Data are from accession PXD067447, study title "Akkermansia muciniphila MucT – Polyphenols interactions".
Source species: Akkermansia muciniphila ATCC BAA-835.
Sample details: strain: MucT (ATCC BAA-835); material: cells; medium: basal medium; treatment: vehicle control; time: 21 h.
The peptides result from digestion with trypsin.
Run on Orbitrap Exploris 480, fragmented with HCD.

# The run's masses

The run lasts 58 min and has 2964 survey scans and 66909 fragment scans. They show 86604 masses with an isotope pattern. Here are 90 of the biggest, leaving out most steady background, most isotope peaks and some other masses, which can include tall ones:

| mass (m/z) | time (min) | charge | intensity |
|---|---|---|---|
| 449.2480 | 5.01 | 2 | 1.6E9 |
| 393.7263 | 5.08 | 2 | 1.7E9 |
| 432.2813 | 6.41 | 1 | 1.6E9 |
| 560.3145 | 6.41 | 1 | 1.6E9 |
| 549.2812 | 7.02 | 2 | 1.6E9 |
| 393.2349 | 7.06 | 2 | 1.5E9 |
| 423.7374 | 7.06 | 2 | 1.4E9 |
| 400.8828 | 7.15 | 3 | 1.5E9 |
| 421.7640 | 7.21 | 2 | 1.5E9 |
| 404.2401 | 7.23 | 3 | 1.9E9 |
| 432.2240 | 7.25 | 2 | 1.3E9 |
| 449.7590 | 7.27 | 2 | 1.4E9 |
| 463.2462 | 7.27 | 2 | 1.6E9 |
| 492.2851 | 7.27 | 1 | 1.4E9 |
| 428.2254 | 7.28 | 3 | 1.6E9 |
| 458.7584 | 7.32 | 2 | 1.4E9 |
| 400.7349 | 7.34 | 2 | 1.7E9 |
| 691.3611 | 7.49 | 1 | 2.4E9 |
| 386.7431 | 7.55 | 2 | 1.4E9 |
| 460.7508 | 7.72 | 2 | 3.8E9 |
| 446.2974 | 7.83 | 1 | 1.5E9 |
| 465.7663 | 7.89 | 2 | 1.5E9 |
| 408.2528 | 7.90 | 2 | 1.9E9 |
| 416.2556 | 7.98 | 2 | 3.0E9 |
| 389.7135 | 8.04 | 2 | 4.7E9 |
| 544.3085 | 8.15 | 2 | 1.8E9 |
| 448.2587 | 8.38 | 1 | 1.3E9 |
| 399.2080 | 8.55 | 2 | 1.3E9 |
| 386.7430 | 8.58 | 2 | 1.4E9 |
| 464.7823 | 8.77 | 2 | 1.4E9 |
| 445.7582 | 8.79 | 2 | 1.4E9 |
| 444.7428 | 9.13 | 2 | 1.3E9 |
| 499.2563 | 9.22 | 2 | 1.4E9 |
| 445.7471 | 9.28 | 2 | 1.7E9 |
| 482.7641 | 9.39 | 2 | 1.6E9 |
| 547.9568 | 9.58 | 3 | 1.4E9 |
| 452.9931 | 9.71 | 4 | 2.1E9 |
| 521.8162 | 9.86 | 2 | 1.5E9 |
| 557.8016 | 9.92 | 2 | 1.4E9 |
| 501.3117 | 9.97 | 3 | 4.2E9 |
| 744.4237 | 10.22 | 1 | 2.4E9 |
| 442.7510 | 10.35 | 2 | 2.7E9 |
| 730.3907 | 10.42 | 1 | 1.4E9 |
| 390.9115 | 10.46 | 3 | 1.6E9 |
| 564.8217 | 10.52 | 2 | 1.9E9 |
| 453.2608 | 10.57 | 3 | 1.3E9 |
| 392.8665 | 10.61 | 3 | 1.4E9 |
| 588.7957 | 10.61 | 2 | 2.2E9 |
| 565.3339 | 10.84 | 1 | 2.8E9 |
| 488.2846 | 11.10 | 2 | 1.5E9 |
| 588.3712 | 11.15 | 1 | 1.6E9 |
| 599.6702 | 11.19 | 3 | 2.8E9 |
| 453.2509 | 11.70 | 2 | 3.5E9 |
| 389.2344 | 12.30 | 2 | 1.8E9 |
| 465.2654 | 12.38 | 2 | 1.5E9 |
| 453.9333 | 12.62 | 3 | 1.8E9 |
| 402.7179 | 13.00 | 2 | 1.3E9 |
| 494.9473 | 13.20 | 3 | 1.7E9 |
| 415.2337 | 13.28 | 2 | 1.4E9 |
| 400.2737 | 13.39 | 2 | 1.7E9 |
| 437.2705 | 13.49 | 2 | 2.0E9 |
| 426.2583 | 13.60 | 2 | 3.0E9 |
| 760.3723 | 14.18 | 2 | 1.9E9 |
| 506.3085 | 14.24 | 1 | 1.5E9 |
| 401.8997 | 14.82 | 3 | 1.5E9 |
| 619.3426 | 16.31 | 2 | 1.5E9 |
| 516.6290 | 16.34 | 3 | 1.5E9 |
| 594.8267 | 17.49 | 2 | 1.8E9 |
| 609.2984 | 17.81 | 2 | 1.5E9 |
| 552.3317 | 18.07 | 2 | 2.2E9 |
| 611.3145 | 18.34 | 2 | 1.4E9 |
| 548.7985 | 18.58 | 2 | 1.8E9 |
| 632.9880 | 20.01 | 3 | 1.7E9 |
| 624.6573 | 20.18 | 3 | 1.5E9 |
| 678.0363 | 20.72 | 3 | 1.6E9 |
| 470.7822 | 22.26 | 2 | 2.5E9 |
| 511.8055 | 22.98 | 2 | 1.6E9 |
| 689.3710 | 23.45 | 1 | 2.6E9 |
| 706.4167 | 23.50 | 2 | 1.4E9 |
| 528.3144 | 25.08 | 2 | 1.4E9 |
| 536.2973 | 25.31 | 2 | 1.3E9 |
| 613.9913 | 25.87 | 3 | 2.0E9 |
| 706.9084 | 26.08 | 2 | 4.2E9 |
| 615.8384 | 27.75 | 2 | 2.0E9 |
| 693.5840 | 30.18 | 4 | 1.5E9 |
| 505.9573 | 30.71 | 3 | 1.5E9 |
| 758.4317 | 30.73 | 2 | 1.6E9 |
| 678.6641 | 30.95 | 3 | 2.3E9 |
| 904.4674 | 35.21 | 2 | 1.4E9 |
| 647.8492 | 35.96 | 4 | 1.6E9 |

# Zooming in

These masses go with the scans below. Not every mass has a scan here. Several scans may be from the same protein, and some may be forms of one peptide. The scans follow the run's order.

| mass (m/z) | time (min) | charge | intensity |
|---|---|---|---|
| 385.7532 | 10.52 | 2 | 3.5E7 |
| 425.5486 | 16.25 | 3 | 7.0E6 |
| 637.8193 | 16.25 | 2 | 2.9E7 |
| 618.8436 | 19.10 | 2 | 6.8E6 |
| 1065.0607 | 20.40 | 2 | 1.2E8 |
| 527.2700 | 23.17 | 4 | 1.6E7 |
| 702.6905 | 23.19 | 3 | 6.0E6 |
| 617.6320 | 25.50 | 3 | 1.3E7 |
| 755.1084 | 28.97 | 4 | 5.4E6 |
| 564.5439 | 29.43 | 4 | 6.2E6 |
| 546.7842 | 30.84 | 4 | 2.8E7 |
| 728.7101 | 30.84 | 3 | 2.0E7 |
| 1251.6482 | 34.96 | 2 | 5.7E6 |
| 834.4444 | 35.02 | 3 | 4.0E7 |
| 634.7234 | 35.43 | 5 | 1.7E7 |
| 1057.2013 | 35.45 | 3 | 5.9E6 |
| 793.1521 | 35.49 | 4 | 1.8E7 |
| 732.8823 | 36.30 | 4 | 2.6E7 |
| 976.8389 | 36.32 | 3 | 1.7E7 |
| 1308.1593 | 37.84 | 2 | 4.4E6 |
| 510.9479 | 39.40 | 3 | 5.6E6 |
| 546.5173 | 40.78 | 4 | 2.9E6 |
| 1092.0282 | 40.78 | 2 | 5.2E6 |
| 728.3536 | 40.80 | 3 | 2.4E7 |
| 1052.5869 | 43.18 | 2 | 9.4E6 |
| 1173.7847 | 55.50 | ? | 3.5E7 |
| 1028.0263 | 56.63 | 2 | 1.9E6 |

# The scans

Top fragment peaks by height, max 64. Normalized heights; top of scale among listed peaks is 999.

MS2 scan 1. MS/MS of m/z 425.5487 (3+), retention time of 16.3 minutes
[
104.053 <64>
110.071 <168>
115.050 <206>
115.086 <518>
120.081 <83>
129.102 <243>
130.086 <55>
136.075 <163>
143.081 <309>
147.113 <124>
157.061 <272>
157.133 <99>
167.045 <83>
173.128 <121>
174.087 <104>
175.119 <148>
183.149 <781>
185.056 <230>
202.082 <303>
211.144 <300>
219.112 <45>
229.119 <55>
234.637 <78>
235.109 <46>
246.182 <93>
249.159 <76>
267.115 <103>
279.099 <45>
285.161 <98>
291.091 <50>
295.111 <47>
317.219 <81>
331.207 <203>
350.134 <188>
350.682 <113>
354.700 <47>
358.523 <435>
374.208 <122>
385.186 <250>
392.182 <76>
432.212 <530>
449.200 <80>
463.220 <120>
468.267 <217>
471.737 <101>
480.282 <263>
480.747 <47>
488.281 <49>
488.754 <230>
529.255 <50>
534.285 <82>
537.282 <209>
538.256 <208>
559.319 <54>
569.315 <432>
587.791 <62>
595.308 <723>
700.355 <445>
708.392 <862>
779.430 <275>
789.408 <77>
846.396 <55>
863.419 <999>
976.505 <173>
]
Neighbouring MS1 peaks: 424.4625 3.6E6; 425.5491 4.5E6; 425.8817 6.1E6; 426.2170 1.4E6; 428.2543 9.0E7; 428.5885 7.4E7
ID: SNPIYMTHGVR (prob. 0.99)
Assignments: 863.419 is y7; 432.212 is y7^2+; 700.355 is y6; 358.523 is y9^3+; 569.315 is y5; 202.082 is b2; 185.056 is b2-NH3; 488.754 is y8^2+; 468.267 is y4; 537.282 is y9^2+; 331.207 is y3; 976.505 is y8; 110.071 is imm H; 136.075 is imm Y; 175.119 is y1; 374.208 is int. PIY; 350.682 is y6^2+; 174.087 is a2; 285.161 is y5^2+; 234.637 is y4^2+; 104.053 is imm M; 846.396 is y7-NH3
Probably co-isolated: AAIDYAVK, 2+, precursor 425.74. Ions: 143.081 is b2; 147.113 is y1; 246.182 is y2; 317.219 is y3; 480.282 is y4; 595.308 is y5; 708.392 is y6; 779.430 is y7

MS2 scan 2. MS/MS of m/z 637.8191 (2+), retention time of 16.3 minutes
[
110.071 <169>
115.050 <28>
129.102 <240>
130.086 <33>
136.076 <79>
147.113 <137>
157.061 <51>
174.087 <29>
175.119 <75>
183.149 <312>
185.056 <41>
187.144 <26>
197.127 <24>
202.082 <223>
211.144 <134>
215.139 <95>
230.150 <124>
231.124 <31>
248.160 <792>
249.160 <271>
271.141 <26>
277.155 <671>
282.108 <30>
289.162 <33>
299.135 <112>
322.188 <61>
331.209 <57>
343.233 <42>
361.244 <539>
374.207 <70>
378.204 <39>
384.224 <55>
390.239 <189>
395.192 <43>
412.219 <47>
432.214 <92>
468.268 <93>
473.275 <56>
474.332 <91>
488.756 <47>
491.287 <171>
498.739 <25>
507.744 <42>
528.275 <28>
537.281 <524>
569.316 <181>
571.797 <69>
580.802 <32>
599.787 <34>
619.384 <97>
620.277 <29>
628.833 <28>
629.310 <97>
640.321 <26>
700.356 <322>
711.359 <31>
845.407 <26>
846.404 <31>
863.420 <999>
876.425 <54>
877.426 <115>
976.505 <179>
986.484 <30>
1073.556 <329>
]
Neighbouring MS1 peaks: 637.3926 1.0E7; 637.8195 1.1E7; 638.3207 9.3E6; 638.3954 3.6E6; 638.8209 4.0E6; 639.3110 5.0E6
Same neutral mass as scan 1, in a different charge state and at about the same time. Recurring here: that scan's y4, y5, y6, y7, y7^2+, y8, y8^2+ and y9^2+.
ID: SNPIYMTHGVR (prob. 0.99)
Assignments: 863.420 is y7; 277.155 is int. IY; 537.281 is y9^2+; 1073.556 is y9; 700.356 is y6; 183.149 is int. PI-CO; 249.160 is int. IY-CO; 202.082 is b2; 569.316 is y5; 976.505 is y8; 110.071 is imm H; 211.144 is int. PI; 299.135 is b3; 629.310 is prec-NH3^2+; 468.268 is y4; 432.214 is y7^2+; 136.076 is imm Y; 175.119 is y1; 374.207 is int. PIY; 331.209 is y3; 384.224 is a4; 488.756 is y8^2+; 412.219 is b4; 395.192 is b4-NH3; 185.056 is b2-NH3; 282.108 is b3-NH3; 174.087 is a2; 528.275 is y9-H2O^2+; 845.407 is y7-H2O; 271.141 is a3

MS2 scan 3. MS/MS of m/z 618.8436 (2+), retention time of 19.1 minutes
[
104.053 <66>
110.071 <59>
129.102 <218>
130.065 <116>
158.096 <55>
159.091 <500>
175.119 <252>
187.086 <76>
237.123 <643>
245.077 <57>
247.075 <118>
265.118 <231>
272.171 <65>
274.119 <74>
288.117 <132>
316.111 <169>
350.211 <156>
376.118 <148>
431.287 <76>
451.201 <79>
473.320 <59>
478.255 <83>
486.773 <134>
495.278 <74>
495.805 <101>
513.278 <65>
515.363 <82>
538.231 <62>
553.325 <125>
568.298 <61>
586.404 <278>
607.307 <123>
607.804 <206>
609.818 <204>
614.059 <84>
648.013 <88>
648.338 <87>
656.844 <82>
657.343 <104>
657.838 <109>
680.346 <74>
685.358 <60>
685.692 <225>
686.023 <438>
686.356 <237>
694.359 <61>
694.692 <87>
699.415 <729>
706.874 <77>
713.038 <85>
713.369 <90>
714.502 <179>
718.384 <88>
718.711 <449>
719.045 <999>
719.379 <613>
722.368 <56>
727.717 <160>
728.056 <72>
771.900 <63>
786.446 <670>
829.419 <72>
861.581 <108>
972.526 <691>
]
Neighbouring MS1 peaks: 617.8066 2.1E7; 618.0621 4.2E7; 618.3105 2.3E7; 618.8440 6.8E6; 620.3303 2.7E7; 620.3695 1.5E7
ID: MDEFKALVKR (prob. 0.90)
Assignments: 586.404 is y5; 175.119 is y1; 714.502 is y6; 376.118 is b3; 553.325 is y9^2+; 247.075 is b2; 861.581 is y7; 495.805 is y8^2+; 515.363 is y4; 431.287 is y7^2+; 104.053 is imm M
Probably co-isolated: TYWSPEAVKR, 2+, precursor 618.82. Ions: 265.118 is b2; 451.201 is b3; 473.320 is y4; 538.231 is b4; 699.415 is y6; 786.446 is y7; 972.526 is y8

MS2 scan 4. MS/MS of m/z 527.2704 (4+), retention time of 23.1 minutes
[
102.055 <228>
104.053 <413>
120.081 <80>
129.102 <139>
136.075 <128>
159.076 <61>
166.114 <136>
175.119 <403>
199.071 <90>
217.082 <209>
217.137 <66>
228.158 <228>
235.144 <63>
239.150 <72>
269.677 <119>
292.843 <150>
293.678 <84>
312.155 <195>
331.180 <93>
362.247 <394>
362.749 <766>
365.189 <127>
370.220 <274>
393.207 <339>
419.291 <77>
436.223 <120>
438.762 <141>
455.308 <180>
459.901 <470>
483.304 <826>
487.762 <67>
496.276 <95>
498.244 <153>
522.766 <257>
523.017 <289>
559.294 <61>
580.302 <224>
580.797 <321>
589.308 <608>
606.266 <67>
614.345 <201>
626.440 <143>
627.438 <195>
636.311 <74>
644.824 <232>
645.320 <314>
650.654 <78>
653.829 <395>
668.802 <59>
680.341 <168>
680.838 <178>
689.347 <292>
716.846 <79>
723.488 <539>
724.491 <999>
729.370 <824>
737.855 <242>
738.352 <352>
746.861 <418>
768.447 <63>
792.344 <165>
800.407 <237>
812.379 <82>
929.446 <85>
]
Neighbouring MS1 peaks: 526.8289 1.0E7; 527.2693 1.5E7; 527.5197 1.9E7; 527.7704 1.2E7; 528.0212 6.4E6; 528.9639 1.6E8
ID: VRNLMDAEGEDRIFERR (prob. 0.99)
Assignments: 483.304 is b4; 729.370 is b6; 589.308 is y9^2+; 459.901 is y11^3+; 746.861 is y12^2+; 104.053 is imm M; 175.119 is y1; 653.829 is y10^2+; 738.352 is y12-NH3^2+; 393.207 is y9^3+; 580.797 is y9-NH3^2+; 645.320 is y10-NH3^2+; 689.347 is y11^2+; 523.017 is prec-NH3^4+; 370.220 is b3; 522.766 is prec-H2O^4+; 737.855 is y12-H2O^2+; 800.407 is b7; 644.824 is y10-H2O^2+; 102.055 is imm E; 580.302 is y9-H2O^2+; 614.345 is b5; 455.308 is a4; 680.838 is y11-NH3^2+; 680.341 is y11-H2O^2+; 498.244 is y12^3+; 292.843 is y6^3+; 438.762 is y6^2+; 166.114 is y2^2+; 365.189 is b6^2+; 436.223 is y10^3+; 496.276 is y7^2+; 929.446 is b8; 812.379 is y13^2+; 120.081 is b2-NH3^2+; 239.150 is b2-NH3; 487.762 is y7-NH3^2+

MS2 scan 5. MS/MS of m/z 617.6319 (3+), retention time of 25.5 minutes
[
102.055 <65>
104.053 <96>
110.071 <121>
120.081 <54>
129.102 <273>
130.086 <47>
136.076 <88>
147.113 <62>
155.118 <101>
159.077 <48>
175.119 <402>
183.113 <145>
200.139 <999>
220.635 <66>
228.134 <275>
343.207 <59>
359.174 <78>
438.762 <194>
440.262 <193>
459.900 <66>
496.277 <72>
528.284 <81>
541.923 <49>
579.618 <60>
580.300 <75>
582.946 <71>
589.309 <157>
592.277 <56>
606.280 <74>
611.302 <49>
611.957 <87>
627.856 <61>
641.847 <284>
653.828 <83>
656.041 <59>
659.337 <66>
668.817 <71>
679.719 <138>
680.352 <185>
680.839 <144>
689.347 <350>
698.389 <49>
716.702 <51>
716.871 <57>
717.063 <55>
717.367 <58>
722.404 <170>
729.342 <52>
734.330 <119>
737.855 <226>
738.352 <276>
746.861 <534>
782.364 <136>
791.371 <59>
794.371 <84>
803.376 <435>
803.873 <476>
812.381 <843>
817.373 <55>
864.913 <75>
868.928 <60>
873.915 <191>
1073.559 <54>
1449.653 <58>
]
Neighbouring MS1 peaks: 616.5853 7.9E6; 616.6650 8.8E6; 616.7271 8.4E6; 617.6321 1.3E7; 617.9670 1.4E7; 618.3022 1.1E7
Compared with scan 4, this peptide measures about 255.18 Da lighter. Recurring here: scan 4's y1, y6^2+, y7^2+, y9^2+, y10^2+, y11^2+, y12^2+ and y13^2+. Shifted by that mass: that scan's b5 to 359.174 (b3 here).
ID: NLMDAEGEDRIFERR (prob. 0.99)
Assignments: 200.139 is a2; 812.381 is y13^2+; 746.861 is y12^2+; 803.873 is y13-NH3^2+; 803.376 is y13-H2O^2+; 175.119 is y1; 689.347 is y11^2+; 738.352 is y12-NH3^2+; 228.134 is b2; 737.855 is y12-H2O^2+; 438.762 is y6^2+; 589.309 is y9^2+; 680.839 is y11-NH3^2+; 104.053 is imm M; 611.957 is prec-NH3^3+; 653.828 is y10^2+; 359.174 is b3; 580.300 is y9-H2O^2+; 496.277 is y7^2+; 102.055 is imm E; 868.928 is y14^2+; 579.618 is y14^3+; 120.081 is imm F; 541.923 is y13^3+

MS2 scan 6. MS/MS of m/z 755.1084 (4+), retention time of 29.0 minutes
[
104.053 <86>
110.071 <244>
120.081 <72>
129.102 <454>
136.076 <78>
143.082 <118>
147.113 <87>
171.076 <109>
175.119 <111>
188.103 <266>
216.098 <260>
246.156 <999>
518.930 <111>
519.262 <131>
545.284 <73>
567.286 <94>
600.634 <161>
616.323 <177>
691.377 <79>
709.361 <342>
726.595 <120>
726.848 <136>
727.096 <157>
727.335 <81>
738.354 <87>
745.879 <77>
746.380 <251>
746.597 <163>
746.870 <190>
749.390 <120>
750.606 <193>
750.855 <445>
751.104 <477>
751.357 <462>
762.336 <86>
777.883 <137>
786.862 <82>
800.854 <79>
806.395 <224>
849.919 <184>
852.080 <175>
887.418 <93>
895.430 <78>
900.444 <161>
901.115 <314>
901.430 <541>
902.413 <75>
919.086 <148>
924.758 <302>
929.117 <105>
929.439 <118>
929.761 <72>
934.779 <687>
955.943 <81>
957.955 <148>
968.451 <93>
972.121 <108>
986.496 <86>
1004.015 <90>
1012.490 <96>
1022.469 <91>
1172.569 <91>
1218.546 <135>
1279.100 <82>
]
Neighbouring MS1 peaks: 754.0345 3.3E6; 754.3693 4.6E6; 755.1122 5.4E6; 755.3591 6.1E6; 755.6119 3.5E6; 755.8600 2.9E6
ID: NTTFGREPAEDTSGHWVYAMLRHDAR (prob. 0.99)
Assignments: 246.156 is y2; 934.779 is y24^3+; 751.104 is prec-NH3^4+ isotope; 751.357 is prec-NH3^4+ 2nd isotope; 750.855 is prec-NH3^4+; 709.361 is y11^2+; 924.758 is b24^3+; 188.103 is a2; 216.098 is b2; 110.071 is imm H; 750.606 is prec-H2O^4+; 849.919 is y14^2+; 616.323 is y10^2+; 852.080 is y22^3+; 600.634 is y15^3+; 900.444 is y15^2+; 727.096 is y25^4+ 2nd isotope; 957.955 is y16^2+; 726.848 is y25^4+ isotope; 1218.546 is b11; 519.262 is y12^3+ isotope; 726.595 is y25^4+; 175.119 is y1; 518.930 is y12^3+; 968.451 is y25^3+; 1022.469 is y17^2+; 104.053 is imm M; 800.854 is b15^2+; 136.076 is imm Y; 120.081 is imm F

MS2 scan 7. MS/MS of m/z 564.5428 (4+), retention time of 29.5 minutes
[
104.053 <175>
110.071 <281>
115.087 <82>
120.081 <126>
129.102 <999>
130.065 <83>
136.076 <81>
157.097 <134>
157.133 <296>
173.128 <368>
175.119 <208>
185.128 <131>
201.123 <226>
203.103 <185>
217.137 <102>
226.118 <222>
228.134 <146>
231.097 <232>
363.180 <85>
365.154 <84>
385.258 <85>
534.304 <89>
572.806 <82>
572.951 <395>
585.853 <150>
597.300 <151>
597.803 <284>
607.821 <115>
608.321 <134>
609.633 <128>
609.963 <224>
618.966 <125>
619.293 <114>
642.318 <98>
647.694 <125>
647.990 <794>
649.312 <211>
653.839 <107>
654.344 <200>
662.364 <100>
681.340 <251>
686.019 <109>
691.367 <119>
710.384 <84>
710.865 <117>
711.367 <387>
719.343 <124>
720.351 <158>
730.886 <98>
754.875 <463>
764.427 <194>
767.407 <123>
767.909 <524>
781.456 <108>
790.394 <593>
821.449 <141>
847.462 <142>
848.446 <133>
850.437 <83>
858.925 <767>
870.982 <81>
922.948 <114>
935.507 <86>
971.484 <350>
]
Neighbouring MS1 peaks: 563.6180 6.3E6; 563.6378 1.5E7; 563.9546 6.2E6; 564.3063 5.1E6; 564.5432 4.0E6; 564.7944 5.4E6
ID: ISIPQHAFGWC[Propionamide]GIQTDRVR (prob. 0.30); something unlisted (prob. 0.70)
Assignments: 647.990 is y16^3+; 858.925 is y14^2+; 790.394 is y13^2+; 754.875 is y12^2+; 572.951 is y14^3+; 173.128 is a2; 971.484 is y16^2+; 110.071 is imm H; 681.340 is y11^2+; 201.123 is b2; 175.119 is y1; 120.081 is imm F; 922.948 is y15^2+; 363.180 is int. PQH

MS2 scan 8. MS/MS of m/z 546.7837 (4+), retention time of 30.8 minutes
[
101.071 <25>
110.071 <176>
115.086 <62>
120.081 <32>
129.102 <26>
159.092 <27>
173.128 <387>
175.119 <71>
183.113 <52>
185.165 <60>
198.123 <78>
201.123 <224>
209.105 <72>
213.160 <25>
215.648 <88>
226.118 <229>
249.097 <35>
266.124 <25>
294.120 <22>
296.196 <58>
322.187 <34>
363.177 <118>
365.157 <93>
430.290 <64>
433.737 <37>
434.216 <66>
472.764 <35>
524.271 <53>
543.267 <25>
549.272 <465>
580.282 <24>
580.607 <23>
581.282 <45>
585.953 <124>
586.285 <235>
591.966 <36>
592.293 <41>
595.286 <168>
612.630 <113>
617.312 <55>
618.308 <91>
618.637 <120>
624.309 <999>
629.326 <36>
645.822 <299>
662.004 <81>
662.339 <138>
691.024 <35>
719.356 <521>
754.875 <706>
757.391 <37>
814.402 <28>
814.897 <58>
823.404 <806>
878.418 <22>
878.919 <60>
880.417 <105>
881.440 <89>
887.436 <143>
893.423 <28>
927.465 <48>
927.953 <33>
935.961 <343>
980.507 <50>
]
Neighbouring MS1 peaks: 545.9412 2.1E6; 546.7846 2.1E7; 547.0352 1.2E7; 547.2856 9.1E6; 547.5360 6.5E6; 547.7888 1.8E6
ID: ISIPQHAFGWCGIQTDRVR (prob. 0.99)
Assignments: 624.309 is y16^3+; 823.404 is y14^2+; 754.875 is y13^2+; 719.356 is y12^2+; 549.272 is y14^3+; 173.128 is a2; 935.961 is y16^2+; 645.822 is y11^2+; 226.118 is int. PQ; 201.123 is b2; 110.071 is imm H; 887.436 is y15^2+; 662.339 is y17^3+ isotope; 363.177 is int. PQH; 215.648 is y3^2+; 662.004 is y17^3+; 198.123 is int. PQ-CO; 209.105 is int. HA; 175.119 is y1; 434.216 is int. PQHA; 430.290 is y3; 878.919 is y15-NH3^2+; 814.897 is y14-NH3^2+; 296.196 is b3-H2O; 617.312 is y10^2+; 524.271 is y9^2+; 183.113 is b2-H2O; 581.282 is int. PQHAF; 757.391 is y6-NH3; 472.764 is y8^2+; 120.081 is imm F; 814.402 is y14-H2O^2+; 159.092 is imm W; 101.071 is imm Q; 266.124 is int. QH

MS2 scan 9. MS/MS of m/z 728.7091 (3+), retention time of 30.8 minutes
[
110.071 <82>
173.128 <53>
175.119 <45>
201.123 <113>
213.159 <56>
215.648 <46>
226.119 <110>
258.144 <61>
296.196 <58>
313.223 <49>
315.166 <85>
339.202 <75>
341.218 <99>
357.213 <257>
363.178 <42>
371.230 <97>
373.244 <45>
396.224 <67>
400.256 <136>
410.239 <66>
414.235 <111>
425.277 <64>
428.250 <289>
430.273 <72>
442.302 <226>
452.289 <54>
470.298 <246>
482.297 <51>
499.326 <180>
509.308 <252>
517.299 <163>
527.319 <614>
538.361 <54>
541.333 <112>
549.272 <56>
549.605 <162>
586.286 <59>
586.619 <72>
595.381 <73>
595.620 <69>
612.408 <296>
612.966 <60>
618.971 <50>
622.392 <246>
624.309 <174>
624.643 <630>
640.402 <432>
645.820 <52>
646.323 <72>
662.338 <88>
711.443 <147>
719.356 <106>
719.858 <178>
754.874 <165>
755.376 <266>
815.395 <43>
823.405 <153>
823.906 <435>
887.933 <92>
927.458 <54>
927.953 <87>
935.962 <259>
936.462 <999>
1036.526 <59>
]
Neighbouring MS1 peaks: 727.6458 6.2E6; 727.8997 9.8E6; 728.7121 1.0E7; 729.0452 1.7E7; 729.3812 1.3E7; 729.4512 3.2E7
The same neutral mass as scan 8, at another charge and at about the same time. Shared peaks include that scan's y1, y3^2+, y11^2+, y12^2+, y13^2+, y14^2+, y16^2+ and y16^3+.
ID: ISIPQHAFGWCGIQTDRVR (prob. 0.90)
Assignments: 755.376 is y13^2+ isotope; 935.962 is y16^2+; 719.858 is y12^2+ isotope; 624.309 is y16^3+; 754.874 is y13^2+; 823.405 is y14^2+; 201.123 is b2; 719.356 is y12^2+; 110.071 is imm H; 646.323 is y11^2+ isotope; 296.196 is b3-H2O; 173.128 is a2; 645.820 is y11^2+; 215.648 is y3^2+; 175.119 is y1

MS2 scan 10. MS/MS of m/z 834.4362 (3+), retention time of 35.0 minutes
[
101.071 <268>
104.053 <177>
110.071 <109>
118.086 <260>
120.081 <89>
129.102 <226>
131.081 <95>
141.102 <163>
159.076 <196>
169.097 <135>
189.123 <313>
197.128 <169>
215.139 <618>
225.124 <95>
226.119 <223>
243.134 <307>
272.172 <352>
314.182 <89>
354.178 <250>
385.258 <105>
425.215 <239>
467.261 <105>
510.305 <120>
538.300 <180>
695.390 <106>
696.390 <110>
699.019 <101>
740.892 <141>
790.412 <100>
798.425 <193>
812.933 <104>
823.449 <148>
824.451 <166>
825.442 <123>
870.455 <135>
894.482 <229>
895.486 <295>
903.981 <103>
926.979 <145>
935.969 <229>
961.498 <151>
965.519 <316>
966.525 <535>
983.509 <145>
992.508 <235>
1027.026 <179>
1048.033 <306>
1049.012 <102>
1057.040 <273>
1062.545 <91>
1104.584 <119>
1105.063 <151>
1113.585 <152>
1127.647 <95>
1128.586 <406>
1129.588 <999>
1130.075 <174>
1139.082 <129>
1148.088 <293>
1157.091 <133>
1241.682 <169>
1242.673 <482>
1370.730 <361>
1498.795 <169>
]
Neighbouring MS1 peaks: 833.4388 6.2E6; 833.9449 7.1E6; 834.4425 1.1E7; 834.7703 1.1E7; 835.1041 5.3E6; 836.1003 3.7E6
ID: ELMDCGLSHPLKPGHVGVLELSAV (prob. 0.90)
Assignments: 215.139 is a2; 189.123 is y2; 243.134 is b2; 1048.033 is b20-H2O^2+; 1148.088 is b22-H2O^2+; 1057.040 is b20^2+; 118.086 is y1; 992.508 is b19^2+; 935.969 is b18^2+; 104.053 is imm M; 1130.075 is y22^2+; 1113.585 is b21^2+; 1105.063 is b21-NH3^2+; 983.509 is b19-H2O^2+; 1157.091 is b22^2+; 110.071 is imm H; 225.124 is b2-H2O
Probably co-isolated: APQQLYAAQFYIPR, 2+, precursor 833.44. Ions: 169.097 is b2; 272.172 is y2; 385.258 is y3; 425.215 is b4; 538.300 is b5; 695.390 is y5; 823.449 is y6; 894.482 is y7; 965.519 is y8; 1128.586 is y9

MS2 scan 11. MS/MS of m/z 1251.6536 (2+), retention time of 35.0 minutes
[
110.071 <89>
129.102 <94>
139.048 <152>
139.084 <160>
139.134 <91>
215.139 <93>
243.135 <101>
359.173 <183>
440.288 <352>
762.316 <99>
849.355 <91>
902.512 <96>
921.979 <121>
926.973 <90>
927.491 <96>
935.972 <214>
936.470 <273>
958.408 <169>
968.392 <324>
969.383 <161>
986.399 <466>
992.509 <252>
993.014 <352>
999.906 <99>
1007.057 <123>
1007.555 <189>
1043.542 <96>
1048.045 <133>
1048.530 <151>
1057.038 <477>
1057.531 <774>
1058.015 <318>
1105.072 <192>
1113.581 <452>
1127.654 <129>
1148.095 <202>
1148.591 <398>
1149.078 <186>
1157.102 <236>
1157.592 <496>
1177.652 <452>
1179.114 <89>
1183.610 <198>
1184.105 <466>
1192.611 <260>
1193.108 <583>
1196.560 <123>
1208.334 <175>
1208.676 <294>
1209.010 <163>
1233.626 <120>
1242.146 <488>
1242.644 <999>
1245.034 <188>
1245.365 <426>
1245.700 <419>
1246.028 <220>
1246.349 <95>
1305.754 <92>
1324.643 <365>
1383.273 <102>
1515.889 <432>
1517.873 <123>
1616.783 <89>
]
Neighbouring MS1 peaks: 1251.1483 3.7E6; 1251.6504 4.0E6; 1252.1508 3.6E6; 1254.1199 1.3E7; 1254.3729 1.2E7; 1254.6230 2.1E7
ID: ELMDCGLSHPLKPGHVGVLELSAV at M+1 (prob. 0.99)
Assignments: 1242.644 is prec-NH3^2+; 1057.531 is b20^2+ isotope; 1193.108 is b23^2+ isotope; 1242.146 is prec-H2O^2+; 1057.038 is b20^2+; 1184.105 is b23-NH3^2+; 986.399 is b9; 1113.581 is b21^2+; 1177.652 is y12; 1515.889 is y15; 1148.591 is b22-NH3^2+; 1324.643 is b12; 993.014 is b19^2+ isotope; 968.392 is b9-H2O; 936.470 is b18^2+ isotope; 1192.611 is b23^2+; 992.509 is b19^2+; 1157.102 is b22^2+; 935.972 is b18^2+; 1148.095 is b22-H2O^2+; 1183.610 is b23-H2O^2+; 1105.072 is b21-NH3^2+; 1007.555 is y20^2+ isotope; 1048.530 is b20-NH3^2+; 1048.045 is b20-H2O^2+; 1196.560 is b11; 1007.057 is y20^2+; 243.135 is b2; 762.316 is b7; 215.139 is a2; 1305.754 is y13; 849.355 is b8; 926.973 is b18-H2O^2+; 110.071 is imm H

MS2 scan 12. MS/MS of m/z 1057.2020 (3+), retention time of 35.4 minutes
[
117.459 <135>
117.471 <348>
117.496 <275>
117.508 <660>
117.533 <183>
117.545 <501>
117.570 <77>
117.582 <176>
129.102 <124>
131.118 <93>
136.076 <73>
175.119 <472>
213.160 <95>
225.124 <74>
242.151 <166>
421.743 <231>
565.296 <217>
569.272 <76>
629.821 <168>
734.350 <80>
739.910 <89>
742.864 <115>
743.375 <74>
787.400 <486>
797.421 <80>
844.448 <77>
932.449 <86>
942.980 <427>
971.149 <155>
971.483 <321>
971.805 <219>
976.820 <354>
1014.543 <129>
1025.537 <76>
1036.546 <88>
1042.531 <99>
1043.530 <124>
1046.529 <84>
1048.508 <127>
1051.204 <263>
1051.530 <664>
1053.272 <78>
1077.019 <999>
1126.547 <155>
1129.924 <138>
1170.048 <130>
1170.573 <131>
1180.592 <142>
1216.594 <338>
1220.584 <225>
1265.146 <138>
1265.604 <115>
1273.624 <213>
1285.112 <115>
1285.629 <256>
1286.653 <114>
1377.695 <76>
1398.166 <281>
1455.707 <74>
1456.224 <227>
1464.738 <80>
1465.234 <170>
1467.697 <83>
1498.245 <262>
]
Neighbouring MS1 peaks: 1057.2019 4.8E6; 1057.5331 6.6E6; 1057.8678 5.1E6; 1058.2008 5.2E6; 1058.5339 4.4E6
ID: LQPWVADGRFDSSLLPEESAELRNFHR (prob. 0.90)
Assignments: 1051.530 is prec-NH3^3+; 175.119 is y1; 942.980 is y16^2+; 976.820 is y25^3+; 1051.204 is prec-H2O^3+; 1498.245 is b26^2+; 1285.629 is b11; 421.743 is y6^2+; 1456.224 is y25-NH3^2+; 565.296 is y9^2+; 1273.624 is y22^2+; 1465.234 is y25^2+ isotope; 629.821 is y10^2+; 242.151 is b2; 1180.592 is y20^2+; 742.864 is y12^2+; 1467.697 is y12-NH3; 1464.738 is y25^2+; 734.350 is y12-NH3^2+; 1025.537 is y8-NH3; 569.272 is int. PWVAD; 1455.707 is y25-H2O^2+; 225.124 is b2-NH3

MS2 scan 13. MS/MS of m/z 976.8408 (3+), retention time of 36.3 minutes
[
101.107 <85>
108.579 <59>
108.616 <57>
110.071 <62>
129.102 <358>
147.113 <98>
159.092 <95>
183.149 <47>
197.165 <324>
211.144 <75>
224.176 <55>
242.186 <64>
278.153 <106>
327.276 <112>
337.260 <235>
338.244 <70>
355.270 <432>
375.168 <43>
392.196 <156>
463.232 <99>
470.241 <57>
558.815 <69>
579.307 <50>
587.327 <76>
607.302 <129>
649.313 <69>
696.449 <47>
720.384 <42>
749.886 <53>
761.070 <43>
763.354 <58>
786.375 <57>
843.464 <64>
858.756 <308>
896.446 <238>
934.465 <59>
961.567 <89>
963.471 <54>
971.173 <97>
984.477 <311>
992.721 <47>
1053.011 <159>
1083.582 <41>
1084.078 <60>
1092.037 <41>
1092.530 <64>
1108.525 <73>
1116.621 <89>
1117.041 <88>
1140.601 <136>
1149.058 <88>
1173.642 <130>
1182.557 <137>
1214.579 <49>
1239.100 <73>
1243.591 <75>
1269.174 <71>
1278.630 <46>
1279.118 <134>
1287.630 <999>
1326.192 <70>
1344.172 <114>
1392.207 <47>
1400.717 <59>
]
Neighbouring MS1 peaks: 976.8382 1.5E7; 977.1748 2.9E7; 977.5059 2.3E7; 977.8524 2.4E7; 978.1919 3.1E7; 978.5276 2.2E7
ID: KLLPLMQHPALDRGDFYGLNWANMK (prob. 0.99)
Assignments: 1287.630 is y22^2+; 355.270 is b3; 129.102 is y1-H2O; 984.477 is y17^2+; 858.756 is y22^3+; 896.446 is y23^3+; 337.260 is b3-H2O; 1053.011 is y18^2+; 392.196 is y3; 1182.557 is y20^2+; 1140.601 is b20^2+; 1279.118 is y22-NH3^2+; 607.302 is int. PLMQH; 1344.172 is y23^2+; 327.276 is a3; 278.153 is y2; 463.232 is y4; 147.113 is y1; 971.173 is prec-NH3^3+; 159.092 is imm W; 961.567 is b8; 1117.041 is y19^2+; 101.107 is a1; 211.144 is int. LP; 1243.591 is y10; 1239.100 is y21^2+; 1108.525 is y19-NH3^2+; 1269.174 is b22^2+; 338.244 is b3-NH3; 1326.192 is b23^2+; 649.313 is y5; 843.464 is b15^2+; 242.186 is b2; 110.071 is imm H; 1084.078 is b19^2+ isotope; 1400.717 is y24^2+; 763.354 is y6; 786.375 is y13^2+; 470.241 is int. PLMQ; 224.176 is b2-H2O; 696.449 is b6; 183.149 is int. LP-CO; 1392.207 is y24-NH3^2+; 1278.630 is y22-H2O^2+; 375.168 is y3-NH3; 1083.582 is b19^2+

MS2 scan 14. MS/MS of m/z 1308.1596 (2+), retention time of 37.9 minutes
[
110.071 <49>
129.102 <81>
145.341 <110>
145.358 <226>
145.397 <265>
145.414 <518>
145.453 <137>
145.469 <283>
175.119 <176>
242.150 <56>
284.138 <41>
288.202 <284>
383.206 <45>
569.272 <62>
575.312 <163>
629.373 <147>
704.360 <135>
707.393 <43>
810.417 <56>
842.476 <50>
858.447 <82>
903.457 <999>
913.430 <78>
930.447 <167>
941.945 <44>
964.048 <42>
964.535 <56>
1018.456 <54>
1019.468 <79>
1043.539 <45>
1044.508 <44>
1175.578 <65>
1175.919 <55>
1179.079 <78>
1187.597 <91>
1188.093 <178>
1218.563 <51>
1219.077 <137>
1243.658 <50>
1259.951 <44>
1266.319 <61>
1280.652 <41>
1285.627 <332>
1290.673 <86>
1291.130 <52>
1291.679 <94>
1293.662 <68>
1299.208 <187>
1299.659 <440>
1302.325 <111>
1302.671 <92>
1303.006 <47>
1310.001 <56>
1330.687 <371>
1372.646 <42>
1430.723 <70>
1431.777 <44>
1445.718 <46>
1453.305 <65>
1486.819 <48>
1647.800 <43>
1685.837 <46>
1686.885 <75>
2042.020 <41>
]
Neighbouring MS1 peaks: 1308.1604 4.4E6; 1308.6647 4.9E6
Compared with scan 12, the neutral mass is about 554.28 Da lighter. Recurring here: that scan's b2, b11 and y1. Shifted by that mass, divided by the ion's charge: that scan's y20^2+ to 903.457 (y16^2+ here), y25^2+ to 1187.597 (y21^2+ here).
ID: LQPWVADGRFDSSLLPEESAELR (prob. 0.99)
Assignments: 903.457 is y16^2+; 1299.659 is prec-NH3^2+; 1330.687 is y12; 1285.627 is b11; 288.202 is y2; 1188.093 is y21^2+ isotope; 175.119 is y1; 930.447 is y8; 575.312 is y5; 704.360 is y6; 1187.597 is y21^2+; 913.430 is y8-NH3; 1179.079 is y21-NH3^2+; 569.272 is int. PWVAD; 810.417 is b7; 242.150 is b2; 1243.658 is y11; 1445.718 is y13; 1685.837 is b15; 383.206 is int. PWV; 1043.539 is y9; 1372.646 is b12; 284.138 is int. PW

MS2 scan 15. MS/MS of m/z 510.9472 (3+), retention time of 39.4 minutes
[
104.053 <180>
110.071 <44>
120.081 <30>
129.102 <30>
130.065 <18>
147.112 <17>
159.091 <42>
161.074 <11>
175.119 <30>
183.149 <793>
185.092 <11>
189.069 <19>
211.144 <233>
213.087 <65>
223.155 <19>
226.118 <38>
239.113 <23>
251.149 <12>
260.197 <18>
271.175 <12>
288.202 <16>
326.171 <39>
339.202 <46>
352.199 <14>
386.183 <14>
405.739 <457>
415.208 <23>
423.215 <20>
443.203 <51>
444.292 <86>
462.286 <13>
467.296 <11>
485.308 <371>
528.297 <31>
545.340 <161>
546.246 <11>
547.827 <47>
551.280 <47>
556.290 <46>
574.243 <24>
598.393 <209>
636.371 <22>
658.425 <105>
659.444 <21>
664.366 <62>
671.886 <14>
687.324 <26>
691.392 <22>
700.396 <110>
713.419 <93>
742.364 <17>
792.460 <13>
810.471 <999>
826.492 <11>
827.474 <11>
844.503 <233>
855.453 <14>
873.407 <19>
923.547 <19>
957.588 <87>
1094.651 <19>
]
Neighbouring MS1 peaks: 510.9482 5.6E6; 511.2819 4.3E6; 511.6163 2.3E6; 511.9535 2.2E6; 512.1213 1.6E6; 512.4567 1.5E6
ID: MGFTHIWLTGVLR (prob. 0.99)
Assignments: 844.503 is y7; 104.053 is imm M; 545.340 is y5; 700.396 is y12^2+; 658.425 is y6; 957.588 is y8; 444.292 is y4; 443.203 is int. GFTH; 547.827 is y9^2+; 110.071 is imm H; 159.091 is imm W; 175.119 is y1; 120.081 is imm F; 687.324 is b6; 574.243 is b5; 691.392 is y12-H2O^2+; 189.069 is b2; 1094.651 is y9; 873.407 is b7; 288.202 is y2; 352.199 is int. THI; 671.886 is y11^2+; 386.183 is int. FTH; 271.175 is y2-NH3; 826.492 is y7-H2O; 827.474 is y7-NH3; 161.074 is a2; 546.246 is a5

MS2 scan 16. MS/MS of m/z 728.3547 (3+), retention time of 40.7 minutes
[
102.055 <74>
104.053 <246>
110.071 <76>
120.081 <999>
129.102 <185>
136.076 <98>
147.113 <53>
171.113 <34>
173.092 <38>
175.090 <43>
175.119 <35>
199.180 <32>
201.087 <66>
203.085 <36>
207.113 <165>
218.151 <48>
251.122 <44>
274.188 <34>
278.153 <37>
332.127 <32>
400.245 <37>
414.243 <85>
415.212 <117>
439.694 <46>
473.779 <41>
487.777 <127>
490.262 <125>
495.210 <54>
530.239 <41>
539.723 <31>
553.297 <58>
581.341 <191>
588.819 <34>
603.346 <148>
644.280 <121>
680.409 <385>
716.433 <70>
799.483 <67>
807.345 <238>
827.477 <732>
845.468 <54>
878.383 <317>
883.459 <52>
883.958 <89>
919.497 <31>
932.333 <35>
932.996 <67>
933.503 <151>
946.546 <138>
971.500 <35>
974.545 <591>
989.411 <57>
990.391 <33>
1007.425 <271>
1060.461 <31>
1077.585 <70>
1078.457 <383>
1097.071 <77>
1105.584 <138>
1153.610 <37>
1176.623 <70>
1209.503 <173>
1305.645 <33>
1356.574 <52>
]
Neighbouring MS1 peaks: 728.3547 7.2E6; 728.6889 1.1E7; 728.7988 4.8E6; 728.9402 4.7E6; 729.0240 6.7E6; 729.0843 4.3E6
ID: VRLPDVFFMAEAYNDHMK (prob. 0.99)
Assignments: 120.081 is b2-NH3^2+; 827.477 is b7; 974.545 is b8; 680.409 is b6; 1078.457 is y9; 878.383 is y7; 1007.425 is y8; 104.053 is imm M; 807.345 is y6; 581.341 is b5; 129.102 is y1-H2O; 1209.503 is y10; 1105.584 is b9; 946.546 is a8; 487.777 is b8^2+; 644.280 is y5; 415.212 is y3; 136.076 is imm Y; 414.243 is b7^2+; 110.071 is imm H; 102.055 is imm E; 1077.585 is a9; 1176.623 is b10; 799.483 is a7; 201.087 is int. AE; 553.297 is b9^2+; 989.411 is y8-H2O; 495.210 is y8-H2O^2+; 147.113 is y1; 1356.574 is y11; 439.694 is y7^2+; 175.090 is int. MA-CO; 530.239 is y4; 173.092 is int. AE-CO; 278.153 is y2; 203.085 is int. MA; 588.819 is b10^2+; 990.391 is y8-NH3; 332.127 is int. MAE; 1060.461 is y9-H2O
Probably co-isolated: KAKDAELSDFIYRVEVPTELISEVR, 4+, precursor 727.64. Ions: 175.119 is y1; 274.188 is y2; 490.262 is y4; 603.346 is y5; 716.433 is y6; 845.468 is y7

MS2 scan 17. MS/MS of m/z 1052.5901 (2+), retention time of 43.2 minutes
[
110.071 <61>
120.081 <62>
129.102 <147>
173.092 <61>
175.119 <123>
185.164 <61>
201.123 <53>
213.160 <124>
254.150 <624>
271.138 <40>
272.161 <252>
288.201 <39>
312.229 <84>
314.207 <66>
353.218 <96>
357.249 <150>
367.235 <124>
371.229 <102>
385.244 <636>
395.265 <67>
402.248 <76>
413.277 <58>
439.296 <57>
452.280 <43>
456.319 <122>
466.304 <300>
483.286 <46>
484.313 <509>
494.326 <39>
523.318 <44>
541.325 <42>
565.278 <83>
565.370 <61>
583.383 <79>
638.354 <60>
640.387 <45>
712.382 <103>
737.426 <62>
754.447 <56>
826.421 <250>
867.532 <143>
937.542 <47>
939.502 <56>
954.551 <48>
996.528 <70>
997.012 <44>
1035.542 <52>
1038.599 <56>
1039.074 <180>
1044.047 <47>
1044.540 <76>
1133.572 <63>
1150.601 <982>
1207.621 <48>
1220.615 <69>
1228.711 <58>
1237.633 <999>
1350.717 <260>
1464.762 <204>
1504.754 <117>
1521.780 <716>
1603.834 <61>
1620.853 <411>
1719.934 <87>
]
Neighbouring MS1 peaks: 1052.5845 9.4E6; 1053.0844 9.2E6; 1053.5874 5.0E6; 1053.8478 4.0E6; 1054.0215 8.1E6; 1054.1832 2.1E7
ID: ATVLVVGNLSPNINFYNLR (prob. 0.90)
Assignments: 1237.633 is y10; 1150.601 is y9; 1521.780 is y13; 385.244 is b4; 254.150 is b3-H2O; 484.313 is b5; 1620.853 is y14; 466.304 is b5-H2O; 1350.717 is y11; 272.161 is b3; 826.421 is y6; 1464.762 is y12; 357.249 is a4; 867.532 is b9; 367.235 is b4-H2O; 213.160 is int. VL; 175.119 is y1; 456.319 is a5; 1504.754 is y13-NH3; 712.382 is y5; 312.229 is int. VLV; 583.383 is b6; 402.248 is y3; 1220.615 is y10-NH3; 314.207 is int. TVL; 1133.572 is y9-NH3; 120.081 is imm F; 737.426 is b8-NH3; 173.092 is b2; 1603.834 is y14-NH3; 185.164 is int. VL-CO; 565.370 is b6-H2O; 413.277 is int. TVLV; 754.447 is b8; 939.502 is y7; 201.123 is int. TV; 937.542 is b10-NH3; 271.138 is int. VGN; 288.201 is y2

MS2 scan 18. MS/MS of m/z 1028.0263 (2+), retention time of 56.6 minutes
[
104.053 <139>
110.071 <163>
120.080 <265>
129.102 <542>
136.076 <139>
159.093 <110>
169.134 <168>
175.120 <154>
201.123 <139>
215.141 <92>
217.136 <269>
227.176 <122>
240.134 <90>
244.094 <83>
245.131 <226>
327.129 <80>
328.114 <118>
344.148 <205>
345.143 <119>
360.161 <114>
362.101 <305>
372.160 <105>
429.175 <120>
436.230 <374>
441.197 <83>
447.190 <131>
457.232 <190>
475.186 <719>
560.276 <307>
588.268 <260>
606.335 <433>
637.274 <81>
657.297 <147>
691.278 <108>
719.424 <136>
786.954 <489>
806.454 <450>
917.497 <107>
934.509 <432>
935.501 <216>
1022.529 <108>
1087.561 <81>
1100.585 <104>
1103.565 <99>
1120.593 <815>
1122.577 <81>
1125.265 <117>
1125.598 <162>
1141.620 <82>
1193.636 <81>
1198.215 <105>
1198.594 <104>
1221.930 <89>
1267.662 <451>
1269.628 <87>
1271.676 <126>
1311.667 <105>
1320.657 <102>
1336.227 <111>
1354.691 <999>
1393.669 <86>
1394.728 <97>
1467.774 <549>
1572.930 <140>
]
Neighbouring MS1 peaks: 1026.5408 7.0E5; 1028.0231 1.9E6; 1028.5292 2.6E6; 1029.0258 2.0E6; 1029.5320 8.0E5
ID: IMDDILSFWQSLGIGGFR (prob. 0.99)
Assignments: 1354.691 is y12; 1120.593 is y10; 475.186 is b4; 1467.774 is y13; 1267.662 is y11; 806.454 is y8; 606.335 is y6; 934.509 is y9; 436.230 is y4; 560.276 is a5; 362.101 is int. MDD; 217.136 is a2; 120.080 is imm F; 588.268 is b5; 245.131 is b2; 344.148 is int. DDI; 457.232 is int. DDIL; 175.120 is y1; 201.123 is int. LS; 104.053 is imm M; 719.424 is y7; 447.190 is a4; 227.176 is int. IL; 360.161 is b3; 159.093 is imm W; 917.497 is y9-NH3; 1103.565 is y10-NH3

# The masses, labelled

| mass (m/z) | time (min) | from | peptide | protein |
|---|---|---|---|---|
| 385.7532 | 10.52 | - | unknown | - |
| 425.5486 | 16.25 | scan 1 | SNPIYMTHGVR | Glycosyl hydrolase family 13 catalytic domain-containing protein (A0AAX0WLH0) |
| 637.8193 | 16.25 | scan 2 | SNPIYMTHGVR | Glycosyl hydrolase family 13 catalytic domain-containing protein (A0AAX0WLH0) |
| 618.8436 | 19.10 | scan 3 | MDEFKALVKR | Glycosyl hydrolase family 13 catalytic domain-containing protein (A0AAX0WLH0) |
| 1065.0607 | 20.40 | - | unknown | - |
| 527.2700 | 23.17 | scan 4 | VRNLMDAEGEDRIFERR | Glycosyl hydrolase family 13 catalytic domain-containing protein (A0AAX0WLH0) |
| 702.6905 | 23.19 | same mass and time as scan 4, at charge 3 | VRNLMDAEGEDRIFERR | Glycosyl hydrolase family 13 catalytic domain-containing protein (A0AAX0WLH0) |
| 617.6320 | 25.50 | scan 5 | NLMDAEGEDRIFERR | Glycosyl hydrolase family 13 catalytic domain-containing protein (A0AAX0WLH0) |
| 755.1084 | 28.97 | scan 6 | NTTFGREPAEDTSGHWVYAMLRHDAR | Glycosyl hydrolase family 13 catalytic domain-containing protein (A0AAX0WLH0) |
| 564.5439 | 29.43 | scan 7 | ISIPQHAFGWC[Propionamide]GIQTDRVR (only a guess) | Glycosyl hydrolase family 13 catalytic domain-containing protein (A0AAX0WLH0), if the peptide is right |
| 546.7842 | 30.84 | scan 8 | ISIPQHAFGWCGIQTDRVR | Glycosyl hydrolase family 13 catalytic domain-containing protein (A0AAX0WLH0) |
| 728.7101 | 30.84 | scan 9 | ISIPQHAFGWCGIQTDRVR | Glycosyl hydrolase family 13 catalytic domain-containing protein (A0AAX0WLH0) |
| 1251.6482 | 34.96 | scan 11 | ELMDCGLSHPLKPGHVGVLELSAV at M+1 | Glycosyl hydrolase family 13 catalytic domain-containing protein (A0AAX0WLH0) |
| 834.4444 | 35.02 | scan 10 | ELMDCGLSHPLKPGHVGVLELSAV | Glycosyl hydrolase family 13 catalytic domain-containing protein (A0AAX0WLH0) |
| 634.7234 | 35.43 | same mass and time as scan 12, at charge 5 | LQPWVADGRFDSSLLPEESAELRNFHR | Glycosyl hydrolase family 13 catalytic domain-containing protein (A0AAX0WLH0) |
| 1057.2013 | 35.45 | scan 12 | LQPWVADGRFDSSLLPEESAELRNFHR | Glycosyl hydrolase family 13 catalytic domain-containing protein (A0AAX0WLH0) |
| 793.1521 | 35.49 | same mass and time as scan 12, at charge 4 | LQPWVADGRFDSSLLPEESAELRNFHR | Glycosyl hydrolase family 13 catalytic domain-containing protein (A0AAX0WLH0) |
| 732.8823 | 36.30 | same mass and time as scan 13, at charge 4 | KLLPLMQHPALDRGDFYGLNWANMK | Glycosyl hydrolase family 13 catalytic domain-containing protein (A0AAX0WLH0) |
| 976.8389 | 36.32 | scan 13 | KLLPLMQHPALDRGDFYGLNWANMK | Glycosyl hydrolase family 13 catalytic domain-containing protein (A0AAX0WLH0) |
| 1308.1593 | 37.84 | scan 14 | LQPWVADGRFDSSLLPEESAELR | Glycosyl hydrolase family 13 catalytic domain-containing protein (A0AAX0WLH0) |
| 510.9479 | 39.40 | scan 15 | MGFTHIWLTGVLR | Glycosyl hydrolase family 13 catalytic domain-containing protein (A0AAX0WLH0) |
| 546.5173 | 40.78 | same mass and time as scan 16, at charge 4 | VRLPDVFFMAEAYNDHMK | Glycosyl hydrolase family 13 catalytic domain-containing protein (A0AAX0WLH0) |
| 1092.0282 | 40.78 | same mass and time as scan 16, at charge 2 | VRLPDVFFMAEAYNDHMK | Glycosyl hydrolase family 13 catalytic domain-containing protein (A0AAX0WLH0) |
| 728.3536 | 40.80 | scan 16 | VRLPDVFFMAEAYNDHMK | Glycosyl hydrolase family 13 catalytic domain-containing protein (A0AAX0WLH0) |
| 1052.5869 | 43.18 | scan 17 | ATVLVVGNLSPNINFYNLR | Glycosyl hydrolase family 13 catalytic domain-containing protein (A0AAX0WLH0) |
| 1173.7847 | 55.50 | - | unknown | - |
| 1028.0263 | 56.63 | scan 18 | IMDDILSFWQSLGIGGFR | Glycosyl hydrolase family 13 catalytic domain-containing protein (A0AAX0WLH0) |

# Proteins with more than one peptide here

- Scans 1, 2, 3, 4, 5, 6, 8, 9, 10, 11, 12, 13, 14, 15, 16, 17 and 18: 14 peptides of Glycosyl hydrolase family 13 catalytic domain-containing protein (CXT95_03585, A0AAX0WLH0). These scans cover residues 48-60, 106-115, 245-262, 283-300, 346-356, 431-508 and 511-589 of its 589 residues. Scan 7 may belong here too.